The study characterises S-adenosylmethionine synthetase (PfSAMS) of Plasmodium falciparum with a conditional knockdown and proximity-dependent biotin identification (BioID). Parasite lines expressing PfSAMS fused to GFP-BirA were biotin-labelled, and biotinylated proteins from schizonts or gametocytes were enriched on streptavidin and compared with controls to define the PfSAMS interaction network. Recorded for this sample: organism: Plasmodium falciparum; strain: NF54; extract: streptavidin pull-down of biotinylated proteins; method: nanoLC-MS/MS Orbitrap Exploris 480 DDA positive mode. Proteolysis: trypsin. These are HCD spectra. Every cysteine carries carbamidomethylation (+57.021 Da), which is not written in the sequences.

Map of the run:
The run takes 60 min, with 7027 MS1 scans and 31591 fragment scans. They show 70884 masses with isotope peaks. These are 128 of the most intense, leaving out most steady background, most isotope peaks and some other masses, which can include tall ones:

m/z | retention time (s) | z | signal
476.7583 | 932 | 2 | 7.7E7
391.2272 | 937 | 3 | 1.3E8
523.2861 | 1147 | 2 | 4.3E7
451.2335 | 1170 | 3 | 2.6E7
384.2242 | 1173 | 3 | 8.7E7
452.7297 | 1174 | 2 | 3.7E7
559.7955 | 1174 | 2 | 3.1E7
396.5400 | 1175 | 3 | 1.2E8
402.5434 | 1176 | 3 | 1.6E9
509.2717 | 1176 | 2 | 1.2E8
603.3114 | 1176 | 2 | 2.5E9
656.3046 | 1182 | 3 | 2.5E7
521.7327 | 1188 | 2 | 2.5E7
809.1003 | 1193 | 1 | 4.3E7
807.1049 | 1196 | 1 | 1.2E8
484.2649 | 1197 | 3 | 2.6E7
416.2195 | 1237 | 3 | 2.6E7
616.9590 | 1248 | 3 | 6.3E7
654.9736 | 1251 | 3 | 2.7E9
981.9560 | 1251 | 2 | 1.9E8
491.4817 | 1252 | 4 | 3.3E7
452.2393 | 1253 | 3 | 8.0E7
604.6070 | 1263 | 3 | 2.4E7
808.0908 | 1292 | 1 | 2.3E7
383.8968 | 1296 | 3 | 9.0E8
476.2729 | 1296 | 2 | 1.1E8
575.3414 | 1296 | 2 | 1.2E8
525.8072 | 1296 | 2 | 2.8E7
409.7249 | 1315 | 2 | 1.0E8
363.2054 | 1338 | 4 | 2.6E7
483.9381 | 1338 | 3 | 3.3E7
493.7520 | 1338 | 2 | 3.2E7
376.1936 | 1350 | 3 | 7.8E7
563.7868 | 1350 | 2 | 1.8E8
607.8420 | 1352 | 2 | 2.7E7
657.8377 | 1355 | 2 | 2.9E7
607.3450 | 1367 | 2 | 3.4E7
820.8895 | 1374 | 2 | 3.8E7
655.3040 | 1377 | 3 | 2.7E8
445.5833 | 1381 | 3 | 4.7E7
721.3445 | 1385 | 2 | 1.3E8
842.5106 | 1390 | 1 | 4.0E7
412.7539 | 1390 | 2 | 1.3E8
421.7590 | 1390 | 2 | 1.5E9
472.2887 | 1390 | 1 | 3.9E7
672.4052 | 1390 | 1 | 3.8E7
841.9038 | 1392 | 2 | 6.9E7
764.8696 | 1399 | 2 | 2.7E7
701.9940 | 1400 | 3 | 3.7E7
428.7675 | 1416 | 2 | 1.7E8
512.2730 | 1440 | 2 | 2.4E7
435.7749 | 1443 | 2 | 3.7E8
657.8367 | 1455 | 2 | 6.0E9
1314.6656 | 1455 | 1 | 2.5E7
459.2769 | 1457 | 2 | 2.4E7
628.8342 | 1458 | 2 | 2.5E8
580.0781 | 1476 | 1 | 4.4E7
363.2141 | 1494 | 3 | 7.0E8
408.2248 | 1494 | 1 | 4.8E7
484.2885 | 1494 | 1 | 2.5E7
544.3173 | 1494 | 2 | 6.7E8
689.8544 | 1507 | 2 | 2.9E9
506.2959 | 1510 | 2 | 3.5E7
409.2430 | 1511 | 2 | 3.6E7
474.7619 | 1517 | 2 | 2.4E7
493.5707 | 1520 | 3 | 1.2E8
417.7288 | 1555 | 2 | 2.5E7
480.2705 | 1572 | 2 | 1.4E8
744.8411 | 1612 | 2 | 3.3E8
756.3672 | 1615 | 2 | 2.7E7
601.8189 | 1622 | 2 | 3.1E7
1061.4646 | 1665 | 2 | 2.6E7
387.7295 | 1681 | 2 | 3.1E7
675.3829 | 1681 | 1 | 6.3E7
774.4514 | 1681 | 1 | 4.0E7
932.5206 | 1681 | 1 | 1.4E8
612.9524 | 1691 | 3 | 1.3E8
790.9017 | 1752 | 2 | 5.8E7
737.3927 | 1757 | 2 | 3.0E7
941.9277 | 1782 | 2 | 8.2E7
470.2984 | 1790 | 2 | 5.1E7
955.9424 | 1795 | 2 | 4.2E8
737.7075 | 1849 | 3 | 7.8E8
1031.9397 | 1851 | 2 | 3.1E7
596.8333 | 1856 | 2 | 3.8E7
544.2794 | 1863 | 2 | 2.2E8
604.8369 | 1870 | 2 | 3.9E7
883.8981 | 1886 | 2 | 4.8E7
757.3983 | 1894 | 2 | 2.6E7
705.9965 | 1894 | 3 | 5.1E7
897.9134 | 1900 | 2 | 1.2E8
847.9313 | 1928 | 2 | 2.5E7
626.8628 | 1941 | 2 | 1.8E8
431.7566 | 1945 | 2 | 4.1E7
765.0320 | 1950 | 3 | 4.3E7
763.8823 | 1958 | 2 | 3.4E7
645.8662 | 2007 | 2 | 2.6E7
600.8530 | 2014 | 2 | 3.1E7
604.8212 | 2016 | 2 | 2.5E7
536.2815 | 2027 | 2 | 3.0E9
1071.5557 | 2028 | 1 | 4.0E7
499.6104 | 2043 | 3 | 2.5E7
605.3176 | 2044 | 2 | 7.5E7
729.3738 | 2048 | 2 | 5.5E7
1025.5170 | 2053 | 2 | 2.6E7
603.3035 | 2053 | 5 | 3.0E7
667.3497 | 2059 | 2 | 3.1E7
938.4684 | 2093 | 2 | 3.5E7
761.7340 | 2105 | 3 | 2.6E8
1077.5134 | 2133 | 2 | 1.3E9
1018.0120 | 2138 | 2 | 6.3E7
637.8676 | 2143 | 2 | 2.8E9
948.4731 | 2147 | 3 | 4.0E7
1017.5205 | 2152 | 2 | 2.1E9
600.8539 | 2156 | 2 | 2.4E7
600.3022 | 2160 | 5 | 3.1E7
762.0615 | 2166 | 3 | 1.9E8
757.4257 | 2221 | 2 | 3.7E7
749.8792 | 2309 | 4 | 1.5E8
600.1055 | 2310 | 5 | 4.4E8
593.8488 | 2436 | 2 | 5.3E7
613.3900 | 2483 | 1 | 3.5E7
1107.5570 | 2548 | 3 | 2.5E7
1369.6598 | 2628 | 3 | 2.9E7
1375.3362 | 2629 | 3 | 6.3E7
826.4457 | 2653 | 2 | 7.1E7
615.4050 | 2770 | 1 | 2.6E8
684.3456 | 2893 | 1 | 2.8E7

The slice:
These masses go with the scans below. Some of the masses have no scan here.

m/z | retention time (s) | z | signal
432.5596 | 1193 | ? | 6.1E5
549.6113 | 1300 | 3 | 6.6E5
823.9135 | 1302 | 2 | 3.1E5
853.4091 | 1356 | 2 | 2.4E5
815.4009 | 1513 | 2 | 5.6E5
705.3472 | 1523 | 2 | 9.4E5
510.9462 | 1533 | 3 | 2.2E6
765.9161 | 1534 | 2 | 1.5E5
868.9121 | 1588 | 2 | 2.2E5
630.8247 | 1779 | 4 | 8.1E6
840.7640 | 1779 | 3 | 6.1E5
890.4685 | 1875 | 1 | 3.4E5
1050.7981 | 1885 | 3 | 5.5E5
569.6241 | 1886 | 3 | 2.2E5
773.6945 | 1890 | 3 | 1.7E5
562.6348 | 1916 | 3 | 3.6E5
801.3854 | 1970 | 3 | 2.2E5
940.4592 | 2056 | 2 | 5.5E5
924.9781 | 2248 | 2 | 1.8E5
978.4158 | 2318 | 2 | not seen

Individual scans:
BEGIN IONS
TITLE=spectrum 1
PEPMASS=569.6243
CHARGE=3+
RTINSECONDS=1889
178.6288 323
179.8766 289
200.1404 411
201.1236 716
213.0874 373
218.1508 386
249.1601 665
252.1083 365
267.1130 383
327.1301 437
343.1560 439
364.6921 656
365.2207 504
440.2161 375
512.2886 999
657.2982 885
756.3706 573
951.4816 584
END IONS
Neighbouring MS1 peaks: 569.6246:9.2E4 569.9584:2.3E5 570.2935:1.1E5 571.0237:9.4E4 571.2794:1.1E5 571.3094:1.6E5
Identified fragments: 218.1508 y2 +AK; 365.2207 y3 +F; 512.2886 y4 +F; 657.2982 b5; 756.3706 b6 +V; 200.1404 y2-H2O; 201.1236 y2-NH3; 249.1601 a2; 213.0874 PD internal; 252.1083 HN internal; 327.1301 PDN internal; 440.2161 PDNL internal
Best candidate: YIEHNVPDNLFFAK, highly likely, 90%

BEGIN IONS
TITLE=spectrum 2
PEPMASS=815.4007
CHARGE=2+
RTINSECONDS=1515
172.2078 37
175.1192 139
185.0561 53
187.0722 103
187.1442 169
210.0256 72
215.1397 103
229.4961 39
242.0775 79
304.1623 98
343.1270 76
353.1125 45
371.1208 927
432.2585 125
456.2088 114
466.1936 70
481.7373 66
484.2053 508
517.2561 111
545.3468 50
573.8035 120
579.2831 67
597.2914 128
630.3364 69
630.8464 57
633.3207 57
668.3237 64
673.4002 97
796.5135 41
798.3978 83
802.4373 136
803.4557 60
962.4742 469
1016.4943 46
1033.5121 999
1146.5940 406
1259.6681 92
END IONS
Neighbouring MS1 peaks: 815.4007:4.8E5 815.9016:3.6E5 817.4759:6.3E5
Identified fragments: 175.1192 y1 +R; 304.1623 y2 +E; 432.2585 y3 +K; 545.3468 y4 +I; 673.4002 y5 +Q; 802.4373 y6 +E; 962.4742 y7 +C; 481.7373 y7 2+; 1033.5121 y8 +A; 517.2561 y8 2+; 1146.5940 y9 +L; 573.8035 y9 2+; 1259.6681 y10 +L; 630.3364 y10 2+; 185.0561 b2 +SN(-nh3); 242.0775 b3 +G; 371.1208 b4 +E; 484.2053 b5 +L; 597.2914 b6 +L; 668.3237 b7 +A; 1016.4943 y8-NH3; 353.1125 b4-H2O; 466.1936 b5-H2O; 579.2831 b6-H2O; 343.1270 a4; 456.2088 a5; 187.0722 GE internal
Best candidate: SN(-nh3)GELLACEQIKER, more likely than not, 70% / other, less likely, 30%

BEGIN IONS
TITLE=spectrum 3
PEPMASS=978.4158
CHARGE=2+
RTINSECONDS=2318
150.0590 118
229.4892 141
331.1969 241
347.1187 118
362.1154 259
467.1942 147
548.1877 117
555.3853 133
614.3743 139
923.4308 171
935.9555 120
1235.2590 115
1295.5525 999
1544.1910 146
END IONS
Identified fragments: 1295.5525 y11; 362.1154 b3 +SNC; 548.1877 b4 +W; 347.1187 CW internal
Best candidate: SNCWLPCLFGSPCSDR, about even, 60% / other, about even, 40%

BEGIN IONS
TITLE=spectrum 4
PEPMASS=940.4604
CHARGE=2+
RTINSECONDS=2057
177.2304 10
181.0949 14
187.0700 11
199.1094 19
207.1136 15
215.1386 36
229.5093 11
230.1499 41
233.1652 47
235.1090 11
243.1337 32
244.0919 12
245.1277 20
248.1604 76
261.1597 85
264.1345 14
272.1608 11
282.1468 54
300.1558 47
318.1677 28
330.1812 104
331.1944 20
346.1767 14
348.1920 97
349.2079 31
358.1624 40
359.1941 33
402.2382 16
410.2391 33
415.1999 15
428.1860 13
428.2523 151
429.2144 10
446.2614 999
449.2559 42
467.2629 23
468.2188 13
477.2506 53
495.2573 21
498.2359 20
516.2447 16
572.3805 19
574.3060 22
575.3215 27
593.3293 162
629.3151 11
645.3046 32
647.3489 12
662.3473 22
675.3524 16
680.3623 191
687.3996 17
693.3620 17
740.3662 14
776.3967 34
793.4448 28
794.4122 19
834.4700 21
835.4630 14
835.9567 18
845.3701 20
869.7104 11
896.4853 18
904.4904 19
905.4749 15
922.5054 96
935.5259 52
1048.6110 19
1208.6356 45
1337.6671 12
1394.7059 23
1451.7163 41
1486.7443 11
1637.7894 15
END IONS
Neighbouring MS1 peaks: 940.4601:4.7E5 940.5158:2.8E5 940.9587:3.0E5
Identified fragments: 572.3805 y5; 687.3996 y6 +D; 834.4700 y7 +F; 935.5259 y8 +T; 1048.6110 y9 +L; 1208.6356 y10 +C; 1337.6671 y11 +E; 1394.7059 y12 +G; 1451.7163 y13 +G; 1637.7894 y15 +DA; 243.1337 b2 +IE; 358.1624 b3 +D; 215.1386 a2
Best candidate: IEDAGGECLTFDQLALK, highly likely, 90%

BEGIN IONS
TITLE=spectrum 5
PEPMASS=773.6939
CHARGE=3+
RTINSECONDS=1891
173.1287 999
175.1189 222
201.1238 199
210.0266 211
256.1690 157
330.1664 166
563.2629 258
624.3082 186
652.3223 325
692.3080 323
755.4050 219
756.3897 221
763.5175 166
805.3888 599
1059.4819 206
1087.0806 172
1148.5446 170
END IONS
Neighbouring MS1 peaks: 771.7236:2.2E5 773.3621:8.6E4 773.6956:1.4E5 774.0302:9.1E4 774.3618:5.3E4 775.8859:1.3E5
Identified fragments: 175.1189 y1 +R; 563.2629 y4 +DCI; 692.3080 y5 +E; 805.3888 y6 +L; 1148.5446 y9 +DDI; 1059.4819 y17 2+; 201.1238 b2 +SL; 173.1287 a2
Best candidate: SLYSNYQDKADDILEDCIR with an M+1 precursor, highly likely, 90%

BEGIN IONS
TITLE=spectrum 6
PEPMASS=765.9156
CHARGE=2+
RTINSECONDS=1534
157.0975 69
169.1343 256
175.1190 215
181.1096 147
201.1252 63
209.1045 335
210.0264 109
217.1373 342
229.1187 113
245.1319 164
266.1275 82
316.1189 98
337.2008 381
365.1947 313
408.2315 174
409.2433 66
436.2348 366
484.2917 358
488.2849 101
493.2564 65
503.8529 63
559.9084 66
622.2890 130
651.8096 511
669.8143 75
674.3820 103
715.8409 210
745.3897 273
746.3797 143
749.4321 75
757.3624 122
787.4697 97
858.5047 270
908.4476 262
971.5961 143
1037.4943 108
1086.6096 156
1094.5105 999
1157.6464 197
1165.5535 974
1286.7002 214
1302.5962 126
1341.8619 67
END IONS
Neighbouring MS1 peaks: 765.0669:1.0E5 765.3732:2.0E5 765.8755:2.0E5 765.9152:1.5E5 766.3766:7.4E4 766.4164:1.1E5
Identified fragments: 674.3820 y6; 787.4697 y7 +I; 858.5047 y8 +A; 971.5961 y9 +I; 1086.6096 y10 +D; 1157.6464 y11 +A; 1286.7002 y12 +E; 245.1319 b2 +LM; 217.1373 a2
Best candidate: LMEADIAIQGDKVK, almost certain, 99%

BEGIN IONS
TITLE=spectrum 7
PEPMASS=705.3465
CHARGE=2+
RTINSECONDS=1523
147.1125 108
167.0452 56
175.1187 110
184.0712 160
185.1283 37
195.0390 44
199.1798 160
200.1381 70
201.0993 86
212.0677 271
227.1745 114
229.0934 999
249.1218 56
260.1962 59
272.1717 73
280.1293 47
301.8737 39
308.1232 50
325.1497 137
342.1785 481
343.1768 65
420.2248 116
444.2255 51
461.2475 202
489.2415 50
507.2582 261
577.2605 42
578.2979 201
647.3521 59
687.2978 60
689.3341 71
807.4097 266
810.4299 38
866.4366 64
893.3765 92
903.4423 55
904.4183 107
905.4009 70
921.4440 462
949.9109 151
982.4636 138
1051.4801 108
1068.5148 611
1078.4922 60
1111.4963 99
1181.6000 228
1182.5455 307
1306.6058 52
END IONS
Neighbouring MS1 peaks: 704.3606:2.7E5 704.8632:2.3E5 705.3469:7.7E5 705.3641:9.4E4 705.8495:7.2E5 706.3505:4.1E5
Identified fragments: 147.1125 y1 +K; 260.1962 y2 +I; 420.2248 y3 +C; 507.2582 y4 +S; 578.2979 y5 +A; 807.4097 y7 +TQ; 921.4440 y8 +N; 1068.5148 y9 +F; 1181.6000 y10 +L; 229.0934 b2 +NN; 342.1785 b3 +L; 489.2415 b4 +F; 903.4423 b8; 689.3341 y6-NH3; 904.4183 y8-NH3; 1051.4801 y9-NH3; 212.0677 b2-NH3; 325.1497 b3-NH3; 687.2978 b6-NH3; 201.0993 a2; 461.2475 a4
Best candidate: NNLFNTQASCIK, almost certain, 99%

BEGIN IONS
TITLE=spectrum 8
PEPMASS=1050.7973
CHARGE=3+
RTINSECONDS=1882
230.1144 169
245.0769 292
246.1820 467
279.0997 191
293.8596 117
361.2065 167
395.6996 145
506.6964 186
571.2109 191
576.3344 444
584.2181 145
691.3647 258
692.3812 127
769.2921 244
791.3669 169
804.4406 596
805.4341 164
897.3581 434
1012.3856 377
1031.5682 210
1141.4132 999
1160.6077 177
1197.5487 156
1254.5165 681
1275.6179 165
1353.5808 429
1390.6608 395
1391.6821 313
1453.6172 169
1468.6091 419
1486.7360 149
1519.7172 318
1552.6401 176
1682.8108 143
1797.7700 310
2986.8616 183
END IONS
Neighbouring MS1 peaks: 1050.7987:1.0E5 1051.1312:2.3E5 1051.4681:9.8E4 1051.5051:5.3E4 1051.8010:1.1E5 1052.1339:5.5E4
Identified fragments: 246.1820 y2 +VK; 361.2065 y3 +D; 576.3344 y5 +SK; 691.3647 y6 +D; 804.4406 y7 +L; 1031.5682 y9 +NI; 1160.6077 y10 +E; 1275.6179 y11 +D; 1390.6608 y12 +D; 1519.7172 y13 +E; 1797.7700 y15 +DY; 584.2181 b5; 769.2921 b7 +NA; 897.3581 b8 +Q; 1012.3856 b9 +D; 506.6964 b9 2+; 1141.4132 b10 +E; 571.2109 b10 2+; 1254.5165 b11 +L; 1353.5808 b12 +V; 1468.6091 b13 +D; 245.0769 DE internal; 279.0997 DY internal
Best candidate: (ac)-ASMDHNAQDELVDYEDDENILDSKDVK, almost certain, 99%

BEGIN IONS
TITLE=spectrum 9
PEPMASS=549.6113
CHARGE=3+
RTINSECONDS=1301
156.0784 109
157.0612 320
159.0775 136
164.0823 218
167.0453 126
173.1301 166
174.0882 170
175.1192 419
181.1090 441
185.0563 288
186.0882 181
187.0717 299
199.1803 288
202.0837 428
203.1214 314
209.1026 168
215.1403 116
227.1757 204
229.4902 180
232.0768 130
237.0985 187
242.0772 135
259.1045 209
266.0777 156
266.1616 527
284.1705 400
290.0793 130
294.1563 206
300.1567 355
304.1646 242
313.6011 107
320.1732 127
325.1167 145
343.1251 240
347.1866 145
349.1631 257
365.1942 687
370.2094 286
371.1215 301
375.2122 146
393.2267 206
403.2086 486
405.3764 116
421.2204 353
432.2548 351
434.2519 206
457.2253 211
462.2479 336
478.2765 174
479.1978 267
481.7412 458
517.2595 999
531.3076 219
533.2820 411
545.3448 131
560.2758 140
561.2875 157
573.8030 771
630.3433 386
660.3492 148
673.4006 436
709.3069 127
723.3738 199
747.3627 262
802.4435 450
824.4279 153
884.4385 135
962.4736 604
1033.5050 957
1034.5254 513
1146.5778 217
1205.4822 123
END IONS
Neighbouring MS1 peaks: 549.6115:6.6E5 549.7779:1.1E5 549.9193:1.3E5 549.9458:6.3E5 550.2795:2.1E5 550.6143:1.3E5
Identified fragments: 175.1192 y1 +R; 304.1646 y2 +E; 432.2548 y3 +K; 545.3448 y4 +I; 673.4006 y5 +Q; 802.4435 y6 +E; 962.4736 y7 +C; 481.7412 y7 2+; 1033.5050 y8 +A; 517.2595 y8 2+; 573.8030 y9 2+ +L; 630.3433 y10 2+ +L; 723.3738 y12 2+ +GE; 202.0837 b2 +SN; 259.1045 b3 +G; 185.0563 b2-NH3; 242.0772 b3-NH3; 371.1215 b4-NH3; 174.0882 a2; 300.1567 GEL internal
Best candidate: SNGELLACEQIKER, almost certain, 99%

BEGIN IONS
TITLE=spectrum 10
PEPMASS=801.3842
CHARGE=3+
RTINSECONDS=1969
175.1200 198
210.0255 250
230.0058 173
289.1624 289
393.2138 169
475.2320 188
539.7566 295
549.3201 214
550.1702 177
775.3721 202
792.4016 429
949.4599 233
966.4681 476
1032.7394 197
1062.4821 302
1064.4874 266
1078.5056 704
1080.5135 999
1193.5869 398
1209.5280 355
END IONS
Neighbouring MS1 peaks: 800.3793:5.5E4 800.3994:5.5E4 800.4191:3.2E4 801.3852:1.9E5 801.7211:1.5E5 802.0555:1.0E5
Identified fragments: 175.1200 y1 +R; 289.1624 y2 +N; 549.3201 y4 +FI; 792.4016 y6 +NE; 966.4681 y8 +SS; 1080.5135 y9 +N; 1193.5869 y10 +I; 393.2138 b3 +KYT; 949.4599 b8; 475.2320 b8 2+; 1078.5056 b9 +E; 539.7566 b9 2+; 1209.5280 b10 +M; 775.3721 y6-NH3; 1062.4821 y9-H2O
Best candidate: KYTAEEINEMINSSNEFINR, almost certain, 99%

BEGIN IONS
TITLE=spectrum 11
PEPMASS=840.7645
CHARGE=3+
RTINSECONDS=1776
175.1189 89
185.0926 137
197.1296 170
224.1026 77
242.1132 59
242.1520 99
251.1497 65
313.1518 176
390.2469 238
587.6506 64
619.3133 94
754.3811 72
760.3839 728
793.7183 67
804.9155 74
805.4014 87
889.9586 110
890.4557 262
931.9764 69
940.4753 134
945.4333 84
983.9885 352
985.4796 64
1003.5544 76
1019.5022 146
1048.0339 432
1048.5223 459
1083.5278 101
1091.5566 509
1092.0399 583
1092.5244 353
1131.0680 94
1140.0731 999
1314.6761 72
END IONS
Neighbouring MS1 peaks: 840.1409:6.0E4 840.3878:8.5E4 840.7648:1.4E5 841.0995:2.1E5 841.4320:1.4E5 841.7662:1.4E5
Identified fragments: 175.1189 y1 +R; 390.2469 y3 +KS; 619.3133 y5 +ND; 890.4557 y7 +RD; 804.9155 y13 2+; 889.9586 y15 2+ +GI; 940.4753 y16 2+ +T; 983.9885 y17 2+ +S; 1019.5022 y18 2+ +A; 1048.0339 y19 2+ +G; 1091.5566 y20 2+ +S; 1140.0731 y21 2+ +P; 760.3839 y21 3+; 242.1520 b3 +AAV; 931.9764 y16-NH3 2+; 1131.0680 y21-H2O 2+; 185.0926 PS internal; 197.1296 VP internal; 224.1026 PSG-H2O internal; 242.1132 PSG internal; 313.1518 PSGA internal
Best candidate: AAVPSGASTGIYEALELRDNDKSR, almost certain, 99%

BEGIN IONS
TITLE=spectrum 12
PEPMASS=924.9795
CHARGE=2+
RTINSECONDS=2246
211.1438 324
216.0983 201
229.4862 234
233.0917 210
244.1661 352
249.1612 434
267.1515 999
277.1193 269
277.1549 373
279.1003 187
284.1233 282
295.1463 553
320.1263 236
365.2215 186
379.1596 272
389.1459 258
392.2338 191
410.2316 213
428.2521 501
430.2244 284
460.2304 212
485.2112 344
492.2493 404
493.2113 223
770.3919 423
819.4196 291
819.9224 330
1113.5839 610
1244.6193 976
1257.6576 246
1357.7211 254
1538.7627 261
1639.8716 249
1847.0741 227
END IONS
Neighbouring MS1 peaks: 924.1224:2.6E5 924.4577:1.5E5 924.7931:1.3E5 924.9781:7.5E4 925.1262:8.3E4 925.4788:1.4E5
Identified fragments: 244.1661 y2 +PK; 428.2521 y4 +PS; 1113.5839 y10; 1244.6193 y11 +M; 1357.7211 y12 +I; 277.1549 b2 +IY; 492.2493 b4 +TN; 819.4196 b7-H2O; 249.1612 a2; 211.1438 LP internal; 216.0983 TN internal; 379.1596 YTN internal
Best candidate: IYTNIMTEIDNLPSPK, highly likely, 90%

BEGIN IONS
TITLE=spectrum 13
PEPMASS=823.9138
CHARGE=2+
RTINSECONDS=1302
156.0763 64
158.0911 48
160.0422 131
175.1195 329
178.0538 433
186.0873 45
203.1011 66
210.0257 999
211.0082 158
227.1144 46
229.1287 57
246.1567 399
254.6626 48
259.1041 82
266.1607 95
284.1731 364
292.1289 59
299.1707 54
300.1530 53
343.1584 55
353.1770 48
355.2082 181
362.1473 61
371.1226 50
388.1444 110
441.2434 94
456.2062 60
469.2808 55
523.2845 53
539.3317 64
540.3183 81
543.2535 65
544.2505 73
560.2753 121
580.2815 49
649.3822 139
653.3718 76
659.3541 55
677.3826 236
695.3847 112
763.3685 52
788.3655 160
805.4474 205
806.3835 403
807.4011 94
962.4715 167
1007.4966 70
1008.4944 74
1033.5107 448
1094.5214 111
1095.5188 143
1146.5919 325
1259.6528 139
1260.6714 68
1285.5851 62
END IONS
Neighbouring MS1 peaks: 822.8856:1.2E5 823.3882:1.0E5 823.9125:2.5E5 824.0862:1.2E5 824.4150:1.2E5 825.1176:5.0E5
The same neutral mass as scan 9, at another charge and at about the same time. The peaks in common include that scan's b3, y1, y7 and y8.
Identified fragments: 175.1195 y1 +R; 962.4715 y7; 1033.5107 y8 +A; 1146.5919 y9 +L; 259.1041 b3 +SNG; 388.1444 b4 +E; 158.0911 y1-NH3; 371.1226 b4-NH3; 300.1530 GEL internal
Best candidate: SNGELLACEQIKER, highly likely, 90%

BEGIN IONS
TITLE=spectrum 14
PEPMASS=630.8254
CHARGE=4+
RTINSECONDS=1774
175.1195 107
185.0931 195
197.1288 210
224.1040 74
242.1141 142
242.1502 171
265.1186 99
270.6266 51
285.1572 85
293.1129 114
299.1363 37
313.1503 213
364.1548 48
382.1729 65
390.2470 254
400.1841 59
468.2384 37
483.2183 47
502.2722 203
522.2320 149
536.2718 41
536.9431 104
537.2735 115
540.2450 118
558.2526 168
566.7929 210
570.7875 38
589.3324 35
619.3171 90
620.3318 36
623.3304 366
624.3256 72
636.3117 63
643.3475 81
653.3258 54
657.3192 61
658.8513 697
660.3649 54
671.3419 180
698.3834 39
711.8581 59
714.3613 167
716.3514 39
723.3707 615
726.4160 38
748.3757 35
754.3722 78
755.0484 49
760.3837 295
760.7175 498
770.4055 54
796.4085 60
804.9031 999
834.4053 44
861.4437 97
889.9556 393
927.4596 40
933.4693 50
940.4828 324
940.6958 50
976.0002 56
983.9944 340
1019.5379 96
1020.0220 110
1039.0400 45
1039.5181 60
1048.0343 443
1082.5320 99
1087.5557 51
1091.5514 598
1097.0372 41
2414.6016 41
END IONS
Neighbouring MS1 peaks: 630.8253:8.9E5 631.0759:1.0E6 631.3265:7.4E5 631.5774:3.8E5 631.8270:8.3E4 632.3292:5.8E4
Same neutral mass as scan 11, at another charge and at about the same time. Recurring here: that scan's y5, y13 2+, y15 2+, y16 2+, y17 2+, y19 2+, y20 2+ and y21 3+.
Identified fragments: 175.1195 y1 +R; 390.2470 y3 +KS; 619.3171 y5 +ND; 502.2722 y8 2+ +LRD; 566.7929 y9 2+ +E; 623.3304 y10 2+ +L; 658.8513 y11 2+ +A; 723.3707 y12 2+ +E; 804.9031 y13 2+ +Y; 536.9431 y13 3+; 861.4437 y14 2+ +I; 889.9556 y15 2+ +G; 940.4828 y16 2+ +T; 983.9944 y17 2+ +S; 1048.0343 y19 2+ +GA; 1091.5514 y20 2+ +S; 760.3837 y21 3+ +P; 242.1502 b3 +AAV; 714.3613 y12-H2O 2+; 1039.5181 y19-NH3 2+; 1082.5320 y20-H2O 2+; 185.0931 PS internal; 197.1288 VP internal; 224.1040 PSG-H2O internal; 242.1141 PSG internal; 265.1186 YE-CO internal; 293.1129 YE internal; 313.1503 PSGA internal; 400.1841 PSGAS internal; 537.2735 y13 3+ isotope; 760.7175 y21 3+ isotope
Best candidate: AAVPSGASTGIYEALELRDNDKSR, almost certain, 99%

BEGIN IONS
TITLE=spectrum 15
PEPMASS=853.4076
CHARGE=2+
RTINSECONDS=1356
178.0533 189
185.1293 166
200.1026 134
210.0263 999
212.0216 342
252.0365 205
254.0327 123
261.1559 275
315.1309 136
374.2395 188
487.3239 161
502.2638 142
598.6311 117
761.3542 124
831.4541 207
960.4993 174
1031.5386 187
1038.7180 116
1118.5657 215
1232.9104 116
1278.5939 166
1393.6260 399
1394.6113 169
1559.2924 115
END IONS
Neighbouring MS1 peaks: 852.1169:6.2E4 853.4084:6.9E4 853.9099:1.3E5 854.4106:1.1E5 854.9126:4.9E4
Identified fragments: 261.1559 y2 +NK; 374.2395 y3 +L; 487.3239 y4 +L; 831.4541 y7 +TNE; 960.4993 y8 +E; 1031.5386 y9 +A; 1118.5657 y10 +S; 1278.5939 y11 +C; 1393.6260 y12 +D; 761.3542 y13 2+ +Q; 185.1293 b2 +IA; 200.1026 AQ internal; 315.1309 AQD internal
Best candidate: IAQDCSAETNELLNK, almost certain, 99%

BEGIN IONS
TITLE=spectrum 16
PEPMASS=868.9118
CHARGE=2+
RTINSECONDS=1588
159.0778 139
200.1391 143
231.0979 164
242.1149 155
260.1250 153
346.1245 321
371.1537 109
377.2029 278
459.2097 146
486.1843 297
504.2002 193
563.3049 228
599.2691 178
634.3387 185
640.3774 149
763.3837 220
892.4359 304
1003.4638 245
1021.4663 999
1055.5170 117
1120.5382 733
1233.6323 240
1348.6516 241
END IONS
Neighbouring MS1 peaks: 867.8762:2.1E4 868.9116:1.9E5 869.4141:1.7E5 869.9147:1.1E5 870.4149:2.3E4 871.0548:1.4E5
Identified fragments: 377.2029 y3 +TEK; 563.3049 y5 +SV; 634.3387 y6 +A; 763.3837 y7 +E; 892.4359 y8 +E; 1021.4663 y9 +E; 1120.5382 y10 +V; 1233.6323 y11 +L; 1348.6516 y12 +D; 159.0778 b2 +SA; 260.1250 b3 +T; 504.2002 b5 +ED; 1003.4638 y9-H2O; 242.1149 b3-H2O; 371.1537 b4-H2O; 486.1843 b5-H2O; 599.2691 b6-H2O; 231.0979 TE internal; 346.1245 TED internal; 459.2097 TEDL internal
Best candidate: SATEDLVEEEASVTEK, almost certain, 99%

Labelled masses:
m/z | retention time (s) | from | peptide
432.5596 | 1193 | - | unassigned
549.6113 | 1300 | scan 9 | SNGELLACEQIKER
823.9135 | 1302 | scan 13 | SNGELLACEQIKER
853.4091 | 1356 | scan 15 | IAQDCSAETNELLNK
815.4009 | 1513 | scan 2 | SN(-nh3)GELLACEQIKER (uncertain)
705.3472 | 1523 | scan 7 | NNLFNTQASCIK
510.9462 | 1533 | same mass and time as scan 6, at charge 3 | LMEADIAIQGDKVK
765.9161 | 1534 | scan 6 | LMEADIAIQGDKVK
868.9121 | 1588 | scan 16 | SATEDLVEEEASVTEK
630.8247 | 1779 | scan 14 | AAVPSGASTGIYEALELRDNDKSR
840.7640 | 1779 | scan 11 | AAVPSGASTGIYEALELRDNDKSR
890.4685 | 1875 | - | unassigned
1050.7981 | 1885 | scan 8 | (ac)-ASMDHNAQDELVDYEDDENILDSKDVK
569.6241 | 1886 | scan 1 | YIEHNVPDNLFFAK
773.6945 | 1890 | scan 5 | SLYSNYQDKADDILEDCIR with an M+1 precursor
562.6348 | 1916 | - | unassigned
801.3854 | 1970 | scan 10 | KYTAEEINEMINSSNEFINR
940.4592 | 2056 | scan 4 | IEDAGGECLTFDQLALK
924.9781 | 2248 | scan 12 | IYTNIMTEIDNLPSPK
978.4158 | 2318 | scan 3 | SNCWLPCLFGSPCSDR (uncertain)